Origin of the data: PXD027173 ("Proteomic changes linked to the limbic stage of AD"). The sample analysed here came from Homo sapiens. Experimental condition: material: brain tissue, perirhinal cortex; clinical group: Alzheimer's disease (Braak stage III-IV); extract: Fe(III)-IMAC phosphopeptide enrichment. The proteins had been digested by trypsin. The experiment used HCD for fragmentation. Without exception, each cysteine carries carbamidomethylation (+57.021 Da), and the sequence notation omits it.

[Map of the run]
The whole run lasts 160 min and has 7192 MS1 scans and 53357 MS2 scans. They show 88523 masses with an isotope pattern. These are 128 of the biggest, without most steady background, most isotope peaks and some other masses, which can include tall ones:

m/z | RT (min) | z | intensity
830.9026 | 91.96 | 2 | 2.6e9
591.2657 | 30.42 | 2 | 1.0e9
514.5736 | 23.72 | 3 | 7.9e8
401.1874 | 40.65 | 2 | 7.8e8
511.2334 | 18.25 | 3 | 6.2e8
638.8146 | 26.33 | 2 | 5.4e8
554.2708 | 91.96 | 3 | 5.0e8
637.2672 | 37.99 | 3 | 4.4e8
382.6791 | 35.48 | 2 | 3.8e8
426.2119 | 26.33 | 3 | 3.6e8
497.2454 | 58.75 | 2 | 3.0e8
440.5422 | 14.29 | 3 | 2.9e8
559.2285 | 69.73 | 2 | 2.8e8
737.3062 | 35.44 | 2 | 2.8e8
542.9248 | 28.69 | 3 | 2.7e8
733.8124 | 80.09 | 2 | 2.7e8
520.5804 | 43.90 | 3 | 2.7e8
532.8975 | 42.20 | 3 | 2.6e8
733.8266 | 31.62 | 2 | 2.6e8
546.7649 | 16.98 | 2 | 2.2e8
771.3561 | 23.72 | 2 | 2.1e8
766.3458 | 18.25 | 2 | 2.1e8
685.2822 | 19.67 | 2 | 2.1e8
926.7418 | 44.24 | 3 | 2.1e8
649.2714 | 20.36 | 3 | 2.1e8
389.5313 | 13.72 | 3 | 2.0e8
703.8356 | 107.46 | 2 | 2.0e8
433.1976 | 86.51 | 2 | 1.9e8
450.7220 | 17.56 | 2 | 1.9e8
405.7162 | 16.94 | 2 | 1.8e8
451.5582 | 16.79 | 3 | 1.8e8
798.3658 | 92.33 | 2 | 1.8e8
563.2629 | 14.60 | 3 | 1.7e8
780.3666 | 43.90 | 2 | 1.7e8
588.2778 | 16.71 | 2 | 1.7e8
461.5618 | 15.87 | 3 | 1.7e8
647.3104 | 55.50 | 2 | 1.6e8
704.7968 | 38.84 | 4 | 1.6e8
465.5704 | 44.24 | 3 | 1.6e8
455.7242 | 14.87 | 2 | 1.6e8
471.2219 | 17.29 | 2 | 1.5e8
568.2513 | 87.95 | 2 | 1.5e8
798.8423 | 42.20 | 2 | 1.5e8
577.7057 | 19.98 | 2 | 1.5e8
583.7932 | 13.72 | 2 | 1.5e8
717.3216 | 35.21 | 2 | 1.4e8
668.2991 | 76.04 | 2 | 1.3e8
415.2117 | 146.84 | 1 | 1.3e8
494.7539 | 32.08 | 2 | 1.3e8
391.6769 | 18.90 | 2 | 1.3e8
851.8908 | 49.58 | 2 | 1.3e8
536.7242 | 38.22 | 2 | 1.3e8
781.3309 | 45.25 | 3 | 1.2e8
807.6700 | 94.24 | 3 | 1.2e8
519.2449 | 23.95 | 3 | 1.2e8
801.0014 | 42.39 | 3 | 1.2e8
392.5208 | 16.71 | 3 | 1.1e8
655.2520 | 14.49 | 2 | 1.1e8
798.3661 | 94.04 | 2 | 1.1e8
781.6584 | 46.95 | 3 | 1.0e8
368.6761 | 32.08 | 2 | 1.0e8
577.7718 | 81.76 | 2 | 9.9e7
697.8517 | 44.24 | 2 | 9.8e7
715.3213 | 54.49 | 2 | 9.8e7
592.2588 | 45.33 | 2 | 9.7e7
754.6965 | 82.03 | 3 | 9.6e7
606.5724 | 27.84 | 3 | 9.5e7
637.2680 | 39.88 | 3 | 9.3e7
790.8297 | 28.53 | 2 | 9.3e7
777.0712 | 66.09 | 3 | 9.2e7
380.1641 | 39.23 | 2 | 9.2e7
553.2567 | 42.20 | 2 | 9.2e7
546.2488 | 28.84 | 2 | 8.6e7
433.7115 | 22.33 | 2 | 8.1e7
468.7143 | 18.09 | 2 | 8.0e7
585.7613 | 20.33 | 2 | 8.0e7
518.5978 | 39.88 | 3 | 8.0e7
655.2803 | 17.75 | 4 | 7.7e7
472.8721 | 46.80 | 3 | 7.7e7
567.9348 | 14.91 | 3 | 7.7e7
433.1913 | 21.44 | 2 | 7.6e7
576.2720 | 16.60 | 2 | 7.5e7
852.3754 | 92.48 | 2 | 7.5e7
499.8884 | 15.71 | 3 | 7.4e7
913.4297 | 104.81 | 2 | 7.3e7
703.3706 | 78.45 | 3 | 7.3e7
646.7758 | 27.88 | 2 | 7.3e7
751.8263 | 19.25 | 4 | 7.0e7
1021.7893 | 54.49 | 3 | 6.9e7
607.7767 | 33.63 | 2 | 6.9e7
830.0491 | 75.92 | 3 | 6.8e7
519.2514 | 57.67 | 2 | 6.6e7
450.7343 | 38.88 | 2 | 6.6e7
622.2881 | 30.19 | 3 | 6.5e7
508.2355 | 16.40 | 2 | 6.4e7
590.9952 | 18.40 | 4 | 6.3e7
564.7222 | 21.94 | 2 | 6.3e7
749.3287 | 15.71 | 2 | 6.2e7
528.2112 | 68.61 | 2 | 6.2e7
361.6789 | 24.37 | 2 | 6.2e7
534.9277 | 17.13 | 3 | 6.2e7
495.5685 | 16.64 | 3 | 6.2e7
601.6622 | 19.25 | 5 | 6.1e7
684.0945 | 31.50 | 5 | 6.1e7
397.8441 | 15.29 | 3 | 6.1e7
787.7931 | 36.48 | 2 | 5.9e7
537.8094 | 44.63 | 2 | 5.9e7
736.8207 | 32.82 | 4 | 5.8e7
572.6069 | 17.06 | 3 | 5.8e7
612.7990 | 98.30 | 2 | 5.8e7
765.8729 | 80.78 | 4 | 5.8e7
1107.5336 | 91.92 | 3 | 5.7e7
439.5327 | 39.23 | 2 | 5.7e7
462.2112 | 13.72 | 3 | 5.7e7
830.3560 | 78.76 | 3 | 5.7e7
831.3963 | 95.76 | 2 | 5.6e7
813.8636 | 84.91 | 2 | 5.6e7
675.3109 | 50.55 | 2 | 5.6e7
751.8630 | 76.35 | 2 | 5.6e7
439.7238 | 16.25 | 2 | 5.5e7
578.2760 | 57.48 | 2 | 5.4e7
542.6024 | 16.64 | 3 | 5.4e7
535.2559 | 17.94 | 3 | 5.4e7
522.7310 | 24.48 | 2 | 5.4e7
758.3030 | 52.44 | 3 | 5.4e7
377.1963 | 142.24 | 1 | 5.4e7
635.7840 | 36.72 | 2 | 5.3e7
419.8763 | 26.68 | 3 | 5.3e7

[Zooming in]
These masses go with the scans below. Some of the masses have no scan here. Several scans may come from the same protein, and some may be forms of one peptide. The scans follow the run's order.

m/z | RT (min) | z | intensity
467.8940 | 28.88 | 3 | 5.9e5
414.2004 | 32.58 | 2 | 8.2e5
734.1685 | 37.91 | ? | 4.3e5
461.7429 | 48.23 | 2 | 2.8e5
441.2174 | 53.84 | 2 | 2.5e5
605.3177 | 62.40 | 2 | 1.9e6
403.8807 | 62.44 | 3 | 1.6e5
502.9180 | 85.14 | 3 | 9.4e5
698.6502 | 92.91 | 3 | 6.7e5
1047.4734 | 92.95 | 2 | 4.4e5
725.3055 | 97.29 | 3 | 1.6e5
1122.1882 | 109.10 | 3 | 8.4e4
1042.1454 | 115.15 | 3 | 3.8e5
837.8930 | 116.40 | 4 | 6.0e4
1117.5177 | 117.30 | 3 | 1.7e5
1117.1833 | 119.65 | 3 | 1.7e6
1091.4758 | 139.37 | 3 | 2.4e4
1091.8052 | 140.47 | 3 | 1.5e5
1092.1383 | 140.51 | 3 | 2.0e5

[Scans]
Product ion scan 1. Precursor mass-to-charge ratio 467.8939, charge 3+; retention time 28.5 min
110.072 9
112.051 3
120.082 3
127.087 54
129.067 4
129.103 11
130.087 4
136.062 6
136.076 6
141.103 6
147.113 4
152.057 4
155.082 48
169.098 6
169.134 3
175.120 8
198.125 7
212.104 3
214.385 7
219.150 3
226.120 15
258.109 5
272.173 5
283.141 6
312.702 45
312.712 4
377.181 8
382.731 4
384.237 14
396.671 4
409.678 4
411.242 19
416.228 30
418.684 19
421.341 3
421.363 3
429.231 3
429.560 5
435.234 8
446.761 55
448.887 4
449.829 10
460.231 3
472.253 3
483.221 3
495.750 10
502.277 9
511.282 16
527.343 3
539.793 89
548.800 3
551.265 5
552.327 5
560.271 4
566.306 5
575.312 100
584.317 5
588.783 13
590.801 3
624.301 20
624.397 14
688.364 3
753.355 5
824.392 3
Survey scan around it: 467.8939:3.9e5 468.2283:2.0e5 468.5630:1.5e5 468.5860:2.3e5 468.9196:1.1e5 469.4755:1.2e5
Interpreted peaks:
175.12	y1
527.34	y4
624.40	y5
312.70	y5^2+
460.23	y8^2+
495.75	y9^2+
560.27	y10^2+
588.78	y11^2+
624.30	y12^2+
448.89	y13^3+
155.08	b2
226.12	b3
283.14	b4
483.22	b6
382.73	y7-98^2+
411.24	y8-98^2+
446.76	y9-98^2+
511.28	y10-98^2+
551.27	y10-18^2+
539.79	y11-98^2+
575.31	y12-98^2+
127.09	a2
198.13	a3
435.23	prec-98^3+
129.07	int AG
141.10	int PA-28
169.10	int PA
258.11	int AGE
Proposed sequence: GPAGEAGAS(ph)PPVRR (confidence 0.99)
Source protein: Beta-2-syntrophin (SNTB2, Q13425)

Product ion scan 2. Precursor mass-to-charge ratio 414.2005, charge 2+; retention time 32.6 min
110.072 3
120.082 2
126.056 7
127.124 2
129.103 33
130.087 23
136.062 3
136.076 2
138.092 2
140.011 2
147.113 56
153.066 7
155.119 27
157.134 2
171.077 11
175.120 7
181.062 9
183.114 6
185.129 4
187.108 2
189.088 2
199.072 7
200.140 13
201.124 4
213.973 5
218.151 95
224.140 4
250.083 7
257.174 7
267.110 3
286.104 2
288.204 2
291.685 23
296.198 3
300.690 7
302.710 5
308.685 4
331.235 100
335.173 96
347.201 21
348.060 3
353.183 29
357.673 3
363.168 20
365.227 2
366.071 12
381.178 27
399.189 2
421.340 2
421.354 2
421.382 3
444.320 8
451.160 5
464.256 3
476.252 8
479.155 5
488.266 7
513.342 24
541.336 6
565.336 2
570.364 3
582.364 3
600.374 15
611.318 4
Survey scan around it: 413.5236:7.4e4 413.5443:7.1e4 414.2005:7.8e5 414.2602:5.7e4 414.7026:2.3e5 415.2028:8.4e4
Interpreted peaks:
147.11	y1
218.15	y2
331.24	y3
444.32	y4
611.32	y5
129.10	y1-18
130.09	y1-17
200.14	y2-18
201.12	y2-17
513.34	y5-98
257.17	y5-98^2+
600.37	y6-98
300.69	y6-98^2+
199.07	b2-18
286.10	b3-98
366.07	b3-18
399.19	b4-98
479.16	b4-18
189.09	a2
157.13	int LA-28
185.13	int LA
Proposed sequence: ESS(ph)ILAK (confidence 0.95)
Source protein: AP-2 complex subunit alpha-1 (AP2A1, O95782) (or a close relative)

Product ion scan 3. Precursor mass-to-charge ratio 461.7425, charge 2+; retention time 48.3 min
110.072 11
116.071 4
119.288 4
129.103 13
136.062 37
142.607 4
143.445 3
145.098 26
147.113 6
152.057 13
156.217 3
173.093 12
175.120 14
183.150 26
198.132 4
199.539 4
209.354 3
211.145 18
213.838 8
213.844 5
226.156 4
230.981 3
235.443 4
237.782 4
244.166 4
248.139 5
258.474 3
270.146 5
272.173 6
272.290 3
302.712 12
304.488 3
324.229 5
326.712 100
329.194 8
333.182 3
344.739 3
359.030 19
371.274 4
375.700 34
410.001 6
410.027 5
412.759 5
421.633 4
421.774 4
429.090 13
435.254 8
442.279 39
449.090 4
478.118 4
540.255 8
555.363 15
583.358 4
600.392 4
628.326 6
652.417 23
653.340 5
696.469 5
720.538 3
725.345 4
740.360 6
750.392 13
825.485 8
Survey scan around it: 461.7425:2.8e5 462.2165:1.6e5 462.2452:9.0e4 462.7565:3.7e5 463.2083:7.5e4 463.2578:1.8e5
Interpreted peaks:
175.12	y1
540.26	y4
653.34	y5
750.39	y6
375.70	y6^2+
173.09	b2
270.15	b3
329.19	y3-98
442.28	y4-98
555.36	y5-98
652.42	y6-98
326.71	y6-98^2+
145.10	a2
412.76	prec-98^2+
183.15	int PL-28
211.15	int PL
324.23	int PLI
Proposed sequence: TAPLIAT(ph)R (confidence 0.99)
Source protein: Alpha-1-syntrophin (SNTA1, Q13424)

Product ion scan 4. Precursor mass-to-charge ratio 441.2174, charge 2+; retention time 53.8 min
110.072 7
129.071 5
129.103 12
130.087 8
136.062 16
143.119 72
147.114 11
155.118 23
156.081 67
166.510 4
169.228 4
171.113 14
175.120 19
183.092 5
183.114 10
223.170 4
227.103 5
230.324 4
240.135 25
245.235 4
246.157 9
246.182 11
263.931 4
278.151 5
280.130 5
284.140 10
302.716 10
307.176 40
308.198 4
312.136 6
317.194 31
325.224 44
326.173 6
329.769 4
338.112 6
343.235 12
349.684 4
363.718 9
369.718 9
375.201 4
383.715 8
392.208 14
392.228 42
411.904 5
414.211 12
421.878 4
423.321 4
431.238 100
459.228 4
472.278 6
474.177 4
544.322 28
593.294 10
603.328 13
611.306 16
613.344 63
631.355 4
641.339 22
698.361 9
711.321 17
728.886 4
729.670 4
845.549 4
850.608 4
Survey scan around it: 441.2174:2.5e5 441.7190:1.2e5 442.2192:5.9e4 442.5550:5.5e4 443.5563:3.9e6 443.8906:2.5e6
Interpreted peaks:
175.12	y1
246.16	y2
317.19	y3
431.24	y4
544.32	y5
711.32	y6
171.11	b2
338.11	b3
414.21	y4-17
613.34	y6-98
307.18	y6-98^2+
363.72	y7-98^2+
240.14	b3-98
143.12	a2
392.23	prec-98^2+
Proposed sequence: GLS(ph)LNAAR (confidence 0.99)
Source protein: Solute carrier family 12 member 7 (SLC12A7, Q9Y666)

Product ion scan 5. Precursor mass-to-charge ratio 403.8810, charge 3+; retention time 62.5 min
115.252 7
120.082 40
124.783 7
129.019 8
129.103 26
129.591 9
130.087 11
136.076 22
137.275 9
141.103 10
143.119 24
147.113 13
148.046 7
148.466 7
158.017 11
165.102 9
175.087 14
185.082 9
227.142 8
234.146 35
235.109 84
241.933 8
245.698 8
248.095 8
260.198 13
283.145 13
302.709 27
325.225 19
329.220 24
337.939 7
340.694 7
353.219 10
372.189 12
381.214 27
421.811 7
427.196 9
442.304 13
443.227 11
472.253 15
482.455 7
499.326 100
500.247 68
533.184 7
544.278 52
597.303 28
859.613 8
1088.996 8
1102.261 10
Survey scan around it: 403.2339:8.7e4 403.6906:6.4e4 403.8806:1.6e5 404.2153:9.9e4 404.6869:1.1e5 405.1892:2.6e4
Interpreted peaks:
147.11	y1
260.20	y2
427.20	y3
597.30	y5
443.23	b5
500.25	b6
129.10	y1-18
130.09	y1-17
329.22	y3-98
442.30	y4-98
499.33	y5-98
472.25	a6
Proposed sequence: KADAGGLGIS(ph)IK (confidence 0.99)
Source protein: Alpha-1-syntrophin (SNTA1, Q13424)

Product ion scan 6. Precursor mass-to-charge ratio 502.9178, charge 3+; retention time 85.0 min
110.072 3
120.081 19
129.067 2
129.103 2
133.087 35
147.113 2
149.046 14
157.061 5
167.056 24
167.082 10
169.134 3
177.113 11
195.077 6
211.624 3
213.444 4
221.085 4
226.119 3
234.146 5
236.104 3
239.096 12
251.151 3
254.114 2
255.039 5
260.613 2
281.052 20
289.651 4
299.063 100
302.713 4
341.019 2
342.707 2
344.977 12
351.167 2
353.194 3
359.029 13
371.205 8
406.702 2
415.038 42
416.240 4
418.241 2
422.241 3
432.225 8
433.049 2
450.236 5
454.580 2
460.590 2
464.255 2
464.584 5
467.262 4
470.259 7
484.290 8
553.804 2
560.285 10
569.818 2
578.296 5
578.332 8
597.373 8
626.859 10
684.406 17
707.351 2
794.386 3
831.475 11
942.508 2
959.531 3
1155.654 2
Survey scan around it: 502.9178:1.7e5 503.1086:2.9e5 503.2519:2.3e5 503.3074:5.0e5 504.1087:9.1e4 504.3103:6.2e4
Interpreted peaks:
147.11	y1
234.15	y2
371.21	y3
484.29	y4
597.37	y5
684.41	y6
342.71	y6^2+
831.48	y7
416.24	y7^2+
959.53	y8
1155.65	y10
578.33	y10^2+
626.86	y11^2+
418.24	y11^3+
255.04	b2
129.10	y1-18
353.19	y3-18
467.26	y4-17
942.51	y8-17
569.82	y10-17^2+
157.06	b2-98
254.11	b3-98
351.17	b4-98
450.24	b5-98
578.30	b6-98
470.26	prec-98^3+
422.24	int PPVQ
110.07	H immonium
120.08	F immonium
Proposed sequence: SS(ph)PPVQFSLLHSK (confidence 0.55); alternatively S(ph)SPPVQFSLLHSK (confidence 0.40)
The doubt is over which residue is modified.
Source protein: AP-2 complex subunit alpha-1 (AP2A1, O95782)

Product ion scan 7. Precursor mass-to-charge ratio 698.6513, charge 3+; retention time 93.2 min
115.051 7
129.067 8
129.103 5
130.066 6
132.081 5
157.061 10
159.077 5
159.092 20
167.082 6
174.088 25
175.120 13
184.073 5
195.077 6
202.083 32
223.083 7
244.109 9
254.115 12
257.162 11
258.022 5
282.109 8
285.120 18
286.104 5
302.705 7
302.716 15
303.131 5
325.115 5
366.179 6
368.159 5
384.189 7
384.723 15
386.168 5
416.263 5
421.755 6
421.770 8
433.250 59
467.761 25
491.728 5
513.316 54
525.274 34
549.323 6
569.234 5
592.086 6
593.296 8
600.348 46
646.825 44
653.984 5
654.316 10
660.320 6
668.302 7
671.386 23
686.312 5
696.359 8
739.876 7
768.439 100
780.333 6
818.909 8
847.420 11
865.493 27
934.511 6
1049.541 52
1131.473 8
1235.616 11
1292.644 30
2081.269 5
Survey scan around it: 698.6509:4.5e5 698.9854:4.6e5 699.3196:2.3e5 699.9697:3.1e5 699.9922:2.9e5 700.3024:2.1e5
Interpreted peaks:
175.12	y1
416.26	y3
513.32	y4
257.16	y4^2+
600.35	y5
671.39	y6
768.44	y7
384.72	y7^2+
865.49	y8
433.25	y8^2+
202.08	b2
303.13	b3
934.51	y9-98
467.76	y9-98^2+
1049.54	y10-98
525.27	y10-98^2+
1235.62	y11-98
1292.64	y12-98
646.83	y12-98^2+
696.36	y13-98^2+
739.88	y14-98^2+
818.91	y16-98^2+
847.42	y17-98^2+
184.07	b2-18
285.12	b3-18
286.10	b3-17
686.31	b8-18
1131.47	b12-98
174.09	a2
115.05	int GG
159.08	int TG
244.11	int GW
159.09	W immonium
Proposed sequence: NSTGGTSVGWDS(ph)PPASPLQR (confidence 0.99)
Source protein: Alpha-1-syntrophin (SNTA1, Q13424)

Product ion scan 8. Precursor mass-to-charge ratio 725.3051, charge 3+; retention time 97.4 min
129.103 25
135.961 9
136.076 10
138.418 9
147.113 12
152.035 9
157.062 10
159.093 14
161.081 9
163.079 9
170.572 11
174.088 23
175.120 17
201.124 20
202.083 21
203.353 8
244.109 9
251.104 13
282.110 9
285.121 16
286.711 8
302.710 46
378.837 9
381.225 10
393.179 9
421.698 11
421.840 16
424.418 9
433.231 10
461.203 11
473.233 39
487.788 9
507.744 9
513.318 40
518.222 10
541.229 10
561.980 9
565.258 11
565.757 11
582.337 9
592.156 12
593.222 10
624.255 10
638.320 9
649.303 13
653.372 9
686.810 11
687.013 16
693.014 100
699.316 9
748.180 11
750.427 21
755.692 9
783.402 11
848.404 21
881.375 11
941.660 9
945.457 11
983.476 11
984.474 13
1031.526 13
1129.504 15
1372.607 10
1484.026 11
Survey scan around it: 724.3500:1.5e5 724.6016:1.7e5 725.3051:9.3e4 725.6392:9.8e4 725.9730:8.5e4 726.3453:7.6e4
Relative to scan 7, this peptide measures about 79.96 Da heavier. Shared peaks include scan 7's b2, y1 and y4. Moved by the same mass, divided by the ion's charge: that scan's y7 to 848.40, y8 to 945.46, y8^2+ to 473.23.
Interpreted peaks:
175.12	y1
513.32	y4
848.40	y7
945.46	y8
473.23	y8^2+
202.08	b2
518.22	b6
582.34	y5-98
653.37	y6-98
750.43	y7-98
507.74	y9-98^2+
1129.50	y10-98
565.26	y10-98^2+
1372.61	y12-98
686.81	y12-98^2+
285.12	b3-18
174.09	a2
159.09	W immonium
565.76	y10-98^2+ isotope
Proposed sequence: NSTGGTSVGWDS(ph)PPAS(ph)PLQR (confidence 0.99)
Source protein: Alpha-1-syntrophin (SNTA1, Q13424)

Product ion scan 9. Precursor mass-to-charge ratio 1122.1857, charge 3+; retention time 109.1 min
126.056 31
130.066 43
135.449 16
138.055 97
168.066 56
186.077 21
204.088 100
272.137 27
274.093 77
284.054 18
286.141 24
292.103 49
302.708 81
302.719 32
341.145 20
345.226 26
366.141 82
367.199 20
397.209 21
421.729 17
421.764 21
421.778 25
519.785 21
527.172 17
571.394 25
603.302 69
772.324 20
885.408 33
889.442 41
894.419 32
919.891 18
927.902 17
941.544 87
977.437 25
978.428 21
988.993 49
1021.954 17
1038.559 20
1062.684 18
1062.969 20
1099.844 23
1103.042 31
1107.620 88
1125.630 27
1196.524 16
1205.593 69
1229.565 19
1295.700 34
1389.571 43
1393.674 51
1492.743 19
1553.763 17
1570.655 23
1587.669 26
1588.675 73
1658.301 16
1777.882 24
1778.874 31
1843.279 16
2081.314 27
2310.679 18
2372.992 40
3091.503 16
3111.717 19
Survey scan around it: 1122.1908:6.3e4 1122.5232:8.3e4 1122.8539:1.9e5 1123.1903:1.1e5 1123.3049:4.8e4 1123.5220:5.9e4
Interpreted peaks:
345.23	y3
571.39	y5
941.54	y9
1205.59	y11
603.30	y11^2+
1393.67	y13
1492.74	y14
1777.88	y17
889.44	y17^2+
272.14	b2
772.32	b7
885.41	b8
1389.57	b13
1587.67	b15
1107.62	y11-98
1295.70	y13-98
1196.52	b12-64
1570.66	b15-17
927.90	b18-18^2+
977.44	b19-18^2+
286.14	int TPS
1778.87	y17 isotope
Proposed sequence: RDPSSNDINGGM(ox)EPTPSTVSTPS(ph)PSADLLGLR (confidence 0.85); alternatively something unlisted (confidence 0.15)
Source protein: AP-2 complex subunit alpha-1 (AP2A1, O95782)

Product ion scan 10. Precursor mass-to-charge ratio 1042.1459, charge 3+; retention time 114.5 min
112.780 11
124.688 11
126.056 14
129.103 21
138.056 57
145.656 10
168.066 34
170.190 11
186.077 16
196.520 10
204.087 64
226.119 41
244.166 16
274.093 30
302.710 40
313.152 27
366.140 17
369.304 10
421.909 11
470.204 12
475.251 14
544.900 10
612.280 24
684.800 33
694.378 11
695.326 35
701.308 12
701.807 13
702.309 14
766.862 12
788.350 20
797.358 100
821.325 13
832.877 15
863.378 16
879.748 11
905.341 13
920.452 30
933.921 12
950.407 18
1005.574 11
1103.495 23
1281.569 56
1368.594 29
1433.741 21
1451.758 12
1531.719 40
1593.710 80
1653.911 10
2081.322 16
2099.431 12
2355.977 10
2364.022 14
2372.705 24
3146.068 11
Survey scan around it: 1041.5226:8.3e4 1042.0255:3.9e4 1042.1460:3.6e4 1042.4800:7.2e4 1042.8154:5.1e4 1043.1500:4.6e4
Interpreted peaks:
244.17	y2
475.25	y5
863.38	y9
950.41	y10
1281.57	y13
1368.59	y14
684.80	y14^2+
1593.71	y16
797.36	y16^2+
832.88	y17^2+
920.45	b8
695.33	b12^2+
1531.72	b14
129.10	y1-18
701.31	y7-18
788.35	y8-18
1433.74	b14-98
226.12	int PQ
313.15	int PQS
470.20	int PWEG
612.28	int PWEGAA
Proposed sequence: KPSLVS(ph)DLPWEGAAPQSPSFSGSEDSGSPK (confidence 0.50); alternatively KPS(ph)LVSDLPWEGAAPQSPSFSGSEDSGSPK (confidence 0.40)
The doubt is over which residue is modified.
Source protein: Beta-2-syntrophin (SNTB2, Q13425)

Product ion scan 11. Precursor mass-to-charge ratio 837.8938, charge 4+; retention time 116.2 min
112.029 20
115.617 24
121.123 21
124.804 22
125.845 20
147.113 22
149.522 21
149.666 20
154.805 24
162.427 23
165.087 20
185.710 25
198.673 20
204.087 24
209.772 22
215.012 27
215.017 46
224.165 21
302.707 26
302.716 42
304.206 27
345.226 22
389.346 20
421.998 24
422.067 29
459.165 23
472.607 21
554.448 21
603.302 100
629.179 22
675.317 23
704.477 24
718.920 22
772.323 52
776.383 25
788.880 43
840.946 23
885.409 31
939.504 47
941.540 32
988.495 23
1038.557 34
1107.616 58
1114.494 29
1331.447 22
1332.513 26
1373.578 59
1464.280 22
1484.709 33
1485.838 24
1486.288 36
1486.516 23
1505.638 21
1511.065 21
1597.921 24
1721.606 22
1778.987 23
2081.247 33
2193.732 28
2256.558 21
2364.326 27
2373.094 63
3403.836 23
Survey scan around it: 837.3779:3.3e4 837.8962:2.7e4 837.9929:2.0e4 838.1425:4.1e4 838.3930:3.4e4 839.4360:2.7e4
Relative to scan 9, the neutral mass is about 15.99 Da lighter. Recurring here: that scan's b7, b8, y3, y9 and y11^2+. Shifted by that mass: that scan's b13 to 1373.58.
Interpreted peaks:
345.23	y3
941.54	y9
603.30	y11^2+
988.50	y19^2+
772.32	b7
885.41	b8
1373.58	b13
1107.62	y11-98
788.88	y15-17^2+
939.50	y19-98^2+
Proposed sequence: RDPSSNDINGGMEPTPSTVSTPS(ph)PSADLLGLR (confidence 0.60); alternatively something unlisted (confidence 0.40)
Source protein: AP-2 complex subunit alpha-1 (AP2A1, O95782), if the peptide is right

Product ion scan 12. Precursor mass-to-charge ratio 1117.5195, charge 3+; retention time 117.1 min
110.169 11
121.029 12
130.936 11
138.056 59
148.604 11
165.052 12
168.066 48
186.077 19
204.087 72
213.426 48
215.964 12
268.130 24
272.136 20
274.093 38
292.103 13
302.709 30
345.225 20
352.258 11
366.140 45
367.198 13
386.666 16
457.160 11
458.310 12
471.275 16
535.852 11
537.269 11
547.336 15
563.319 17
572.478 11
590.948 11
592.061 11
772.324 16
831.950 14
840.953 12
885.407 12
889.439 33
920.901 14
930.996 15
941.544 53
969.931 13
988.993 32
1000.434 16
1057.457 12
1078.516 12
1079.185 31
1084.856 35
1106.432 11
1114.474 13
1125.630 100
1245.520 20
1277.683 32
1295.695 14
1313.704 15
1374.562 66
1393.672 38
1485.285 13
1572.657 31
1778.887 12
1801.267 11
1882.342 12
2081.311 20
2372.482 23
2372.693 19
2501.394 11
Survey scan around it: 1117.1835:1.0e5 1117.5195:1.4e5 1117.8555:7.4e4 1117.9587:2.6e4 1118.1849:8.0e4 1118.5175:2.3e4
Interpreted peaks:
345.23	y3
458.31	y4
941.54	y9
471.28	y9^2+
1125.63	y11
563.32	y11^2+
1393.67	y13
889.44	y17^2+
272.14	b2
772.32	b7
386.67	b7^2+
885.41	b8
1000.43	b9
1057.46	b10
1114.47	b11
1245.52	b12
1374.56	b13
1572.66	b15
1295.70	y13-98
969.93	b19-18^2+
Proposed sequence: RDPSSNDIN(deam)GGMEPTPSTVS(ph)TPSPSADLLGLR as its M+1 isotope (confidence 0.90)
Source protein: AP-2 complex subunit alpha-1 (AP2A1, O95782)

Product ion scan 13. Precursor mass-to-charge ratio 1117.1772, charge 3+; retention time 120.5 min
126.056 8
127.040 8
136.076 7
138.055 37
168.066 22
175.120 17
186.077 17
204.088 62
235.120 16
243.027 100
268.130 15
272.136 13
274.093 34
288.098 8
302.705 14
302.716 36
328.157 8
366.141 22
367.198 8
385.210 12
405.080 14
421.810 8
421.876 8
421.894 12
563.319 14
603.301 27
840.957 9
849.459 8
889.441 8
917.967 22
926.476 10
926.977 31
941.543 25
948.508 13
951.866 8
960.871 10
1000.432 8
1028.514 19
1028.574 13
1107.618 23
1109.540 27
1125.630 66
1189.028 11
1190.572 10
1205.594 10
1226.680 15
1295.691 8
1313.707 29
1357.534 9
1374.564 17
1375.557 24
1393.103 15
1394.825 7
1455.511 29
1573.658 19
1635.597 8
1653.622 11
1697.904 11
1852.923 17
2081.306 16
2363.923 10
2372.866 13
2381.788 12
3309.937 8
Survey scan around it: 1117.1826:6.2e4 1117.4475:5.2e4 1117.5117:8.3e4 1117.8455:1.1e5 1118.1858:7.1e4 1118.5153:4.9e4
Interpreted peaks:
175.12	y1
941.54	y9
1028.57	y10
1125.63	y11
563.32	y11^2+
1226.68	y12
1313.71	y13
1697.90	y17
849.46	y17^2+
948.51	y19^2+
272.14	b2
1107.62	y11-18
1295.69	y13-18
1635.60	b15-17
960.87	b18-17^2+
385.21	int PSTV
Proposed sequence: RDPS(ph)SNDIN(deam)GGMEPTPSTVSTPSPSADLLGLR (confidence 0.75); alternatively RDPS(ph)SN(deam)DINGGMEPTPSTVSTPSPSADLLGLR (confidence 0.10); alternatively something unlisted (confidence 0.15)
Source protein: AP-2 complex subunit alpha-1 (AP2A1, O95782)

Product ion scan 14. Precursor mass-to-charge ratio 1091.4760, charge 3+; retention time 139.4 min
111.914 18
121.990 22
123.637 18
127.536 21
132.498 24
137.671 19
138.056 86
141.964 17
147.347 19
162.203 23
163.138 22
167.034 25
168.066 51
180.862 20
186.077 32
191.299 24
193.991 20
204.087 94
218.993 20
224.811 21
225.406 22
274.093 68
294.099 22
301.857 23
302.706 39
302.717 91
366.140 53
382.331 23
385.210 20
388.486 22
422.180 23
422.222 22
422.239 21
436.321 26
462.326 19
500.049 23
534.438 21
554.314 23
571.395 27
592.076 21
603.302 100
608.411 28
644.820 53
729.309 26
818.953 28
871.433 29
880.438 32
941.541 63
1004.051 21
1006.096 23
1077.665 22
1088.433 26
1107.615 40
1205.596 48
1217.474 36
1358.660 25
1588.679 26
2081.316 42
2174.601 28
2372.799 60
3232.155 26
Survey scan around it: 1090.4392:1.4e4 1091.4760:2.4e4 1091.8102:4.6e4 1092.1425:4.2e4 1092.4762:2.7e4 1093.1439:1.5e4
Compared with scan 9, the neutral mass is about 92.13 Da lighter. Shared peaks include scan 9's y5, y9, y11 and y11^2+.
Interpreted peaks:
571.40	y5
941.54	y9
1205.60	y11
603.30	y11^2+
729.31	b7
1088.43	b11
1217.47	b12
1107.62	y11-98
554.31	y11-98^2+
644.82	y12-98^2+
880.44	y17-98^2+
385.21	int PSTV
Proposed sequence: DPSSNDINGGMEPTPSTVST(ph)PS(ph)PSADLLGLR (confidence 0.60); alternatively DPSSNDINGGMEPTPST(ph)VSTPS(ph)PSADLLGLR (confidence 0.10); alternatively DPSSNDINGGMEPTPSTVS(ph)TPS(ph)PSADLLGLR (confidence 0.10); alternatively DPSSNDINGGMEPTPS(ph)TVSTPS(ph)PSADLLGLR (confidence 0.05)
The doubt is over which residue is modified.
Source protein: AP-2 complex subunit alpha-1 (AP2A1, O95782)

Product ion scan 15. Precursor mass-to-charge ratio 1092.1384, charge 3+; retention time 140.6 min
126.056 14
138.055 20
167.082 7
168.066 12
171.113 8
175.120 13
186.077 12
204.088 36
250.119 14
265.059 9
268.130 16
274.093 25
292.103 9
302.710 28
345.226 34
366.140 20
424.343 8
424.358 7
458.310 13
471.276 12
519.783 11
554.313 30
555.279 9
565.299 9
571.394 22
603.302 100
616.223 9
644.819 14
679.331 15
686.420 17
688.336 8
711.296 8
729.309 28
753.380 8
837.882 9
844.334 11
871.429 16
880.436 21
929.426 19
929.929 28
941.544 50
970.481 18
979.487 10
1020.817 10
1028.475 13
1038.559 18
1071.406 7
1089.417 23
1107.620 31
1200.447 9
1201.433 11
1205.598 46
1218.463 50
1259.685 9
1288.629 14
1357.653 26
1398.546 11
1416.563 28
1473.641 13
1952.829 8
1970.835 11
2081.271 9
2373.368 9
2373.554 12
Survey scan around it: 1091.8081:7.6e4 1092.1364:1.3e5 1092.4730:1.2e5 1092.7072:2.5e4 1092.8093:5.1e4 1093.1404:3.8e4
Interpreted peaks:
175.12	y1
345.23	y3
458.31	y4
571.39	y5
686.42	y6
941.54	y9
471.28	y9^2+
1205.60	y11
603.30	y11^2+
1473.64	y13
929.43	y17^2+
1028.48	y19^2+
616.22	b6
729.31	b7
844.33	b8
1089.42	b11
1218.46	b12
1416.56	b14
1107.62	y11-98
554.31	y11-98^2+
1288.63	y12-18
644.82	y12-18^2+
688.34	y13-98^2+
880.44	y17-98^2+
979.49	y19-98^2+
711.30	b7-18
1071.41	b11-18
1200.45	b12-18
1201.43	b12-17
1398.55	b14-18
1970.84	b20-98
171.11	int LG
265.06	int PS(ph)
929.93	y17^2+ isotope
Proposed sequence: DPSSNDIN(deam)GGMEPTPSTVS(ph)TPS(ph)PSADLLGLR as its M+1 isotope (confidence 0.90)
Source protein: AP-2 complex subunit alpha-1 (AP2A1, O95782)

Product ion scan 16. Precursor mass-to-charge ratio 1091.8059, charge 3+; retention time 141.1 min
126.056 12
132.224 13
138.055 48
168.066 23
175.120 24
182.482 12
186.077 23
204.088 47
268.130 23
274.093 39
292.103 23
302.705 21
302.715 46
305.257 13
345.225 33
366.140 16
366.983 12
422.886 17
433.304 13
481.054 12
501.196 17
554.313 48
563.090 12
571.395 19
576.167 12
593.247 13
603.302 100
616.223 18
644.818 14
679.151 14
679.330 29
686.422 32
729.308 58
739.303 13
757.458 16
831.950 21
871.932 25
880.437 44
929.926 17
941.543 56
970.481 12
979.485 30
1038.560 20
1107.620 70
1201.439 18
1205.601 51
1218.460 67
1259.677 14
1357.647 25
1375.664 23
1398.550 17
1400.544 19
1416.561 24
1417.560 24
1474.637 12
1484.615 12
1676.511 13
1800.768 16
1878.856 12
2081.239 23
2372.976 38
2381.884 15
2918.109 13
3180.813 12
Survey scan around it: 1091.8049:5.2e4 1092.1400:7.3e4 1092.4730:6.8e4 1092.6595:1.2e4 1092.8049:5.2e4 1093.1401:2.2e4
Against scan 9, this peptide measures about 91.14 Da lighter. The peaks in common include that scan's y3, y5, y9, y11 and y11^2+.
Interpreted peaks:
175.12	y1
345.23	y3
571.40	y5
686.42	y6
757.46	y7
941.54	y9
1205.60	y11
603.30	y11^2+
501.20	b5
616.22	b6
729.31	b7
1218.46	b12
1107.62	y11-98
554.31	y11-98^2+
644.82	y12-18^2+
1375.66	y13-18
880.44	y17-18^2+
979.49	y19-98^2+
1201.44	b12-17
1398.55	b14-98
Proposed sequence: DPSSNDIN(deam)GGMEPT(ph)PSTVSTPS(ph)PSADLLGLR (confidence 0.60); alternatively DPSSNDINGGMEPTPSTVST(ph)PS(ph)PSADLLGLR as its M+1 isotope (confidence 0.20); alternatively DPSSNDINGGMEPTPSTVS(ph)TPS(ph)PSADLLGLR as its M+1 isotope (confidence 0.05)
Source protein: AP-2 complex subunit alpha-1 (AP2A1, O95782)

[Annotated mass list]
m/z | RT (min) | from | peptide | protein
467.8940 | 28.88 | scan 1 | GPAGEAGAS(ph)PPVRR | SNTB2
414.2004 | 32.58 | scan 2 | ESS(ph)ILAK | AP2A1 (or a close relative)
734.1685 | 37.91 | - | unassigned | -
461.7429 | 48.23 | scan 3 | TAPLIAT(ph)R | SNTA1
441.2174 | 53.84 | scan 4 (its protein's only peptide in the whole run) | GLS(ph)LNAAR | SLC12A7 (rests on one peptide)
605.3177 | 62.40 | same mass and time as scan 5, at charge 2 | KADAGGLGIS(ph)IK | SNTA1
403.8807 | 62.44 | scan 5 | KADAGGLGIS(ph)IK | SNTA1
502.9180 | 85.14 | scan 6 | SS(ph)PPVQFSLLHSK (site uncertain) | AP2A1
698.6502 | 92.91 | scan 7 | NSTGGTSVGWDS(ph)PPASPLQR | SNTA1
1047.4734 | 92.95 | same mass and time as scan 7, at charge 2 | NSTGGTSVGWDS(ph)PPASPLQR | SNTA1
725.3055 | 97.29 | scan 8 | NSTGGTSVGWDS(ph)PPAS(ph)PLQR | SNTA1
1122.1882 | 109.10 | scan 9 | RDPSSNDINGGM(ox)EPTPSTVSTPS(ph)PSADLLGLR | AP2A1
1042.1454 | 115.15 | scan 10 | KPSLVS(ph)DLPWEGAAPQSPSFSGSEDSGSPK (site uncertain) | SNTB2
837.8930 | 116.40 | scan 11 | RDPSSNDINGGMEPTPSTVSTPS(ph)PSADLLGLR (uncertain) | AP2A1, if the peptide is right
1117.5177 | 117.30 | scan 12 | RDPSSNDIN(deam)GGMEPTPSTVS(ph)TPSPSADLLGLR as its M+1 isotope | AP2A1
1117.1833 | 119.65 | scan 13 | RDPS(ph)SNDIN(deam)GGMEPTPSTVSTPSPSADLLGLR (uncertain) | AP2A1
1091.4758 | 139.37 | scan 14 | DPSSNDINGGMEPTPSTVST(ph)PS(ph)PSADLLGLR (site uncertain) | AP2A1
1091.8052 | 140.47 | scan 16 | DPSSNDIN(deam)GGMEPT(ph)PSTVSTPS(ph)PSADLLGLR (modification uncertain) | AP2A1
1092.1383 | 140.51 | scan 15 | DPSSNDIN(deam)GGMEPTPSTVS(ph)TPS(ph)PSADLLGLR as its M+1 isotope | AP2A1

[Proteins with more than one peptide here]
- Scans 1 and 10: 2 peptides of Beta-2-syntrophin (SNTB2, Q13425). These scans cover residues 102-115 and 206-235 of its 540 residues.
- Scans 2, 6, 9, 12, 13, 14, 15 and 16: 4 peptides of AP-2 complex subunit alpha-1 (AP2A1, O95782). These scans cover residues 517-529, 609-615 and 633-664 of its 977 residues. 1 of the peptides could also come from a close relative. Scan 11 may belong here too.
- Scans 3, 5, 7 and 8: 3 peptides of Alpha-1-syntrophin (SNTA1, Q13424). These scans cover residues 92-103, 178-197 and 340-347 of its 505 residues.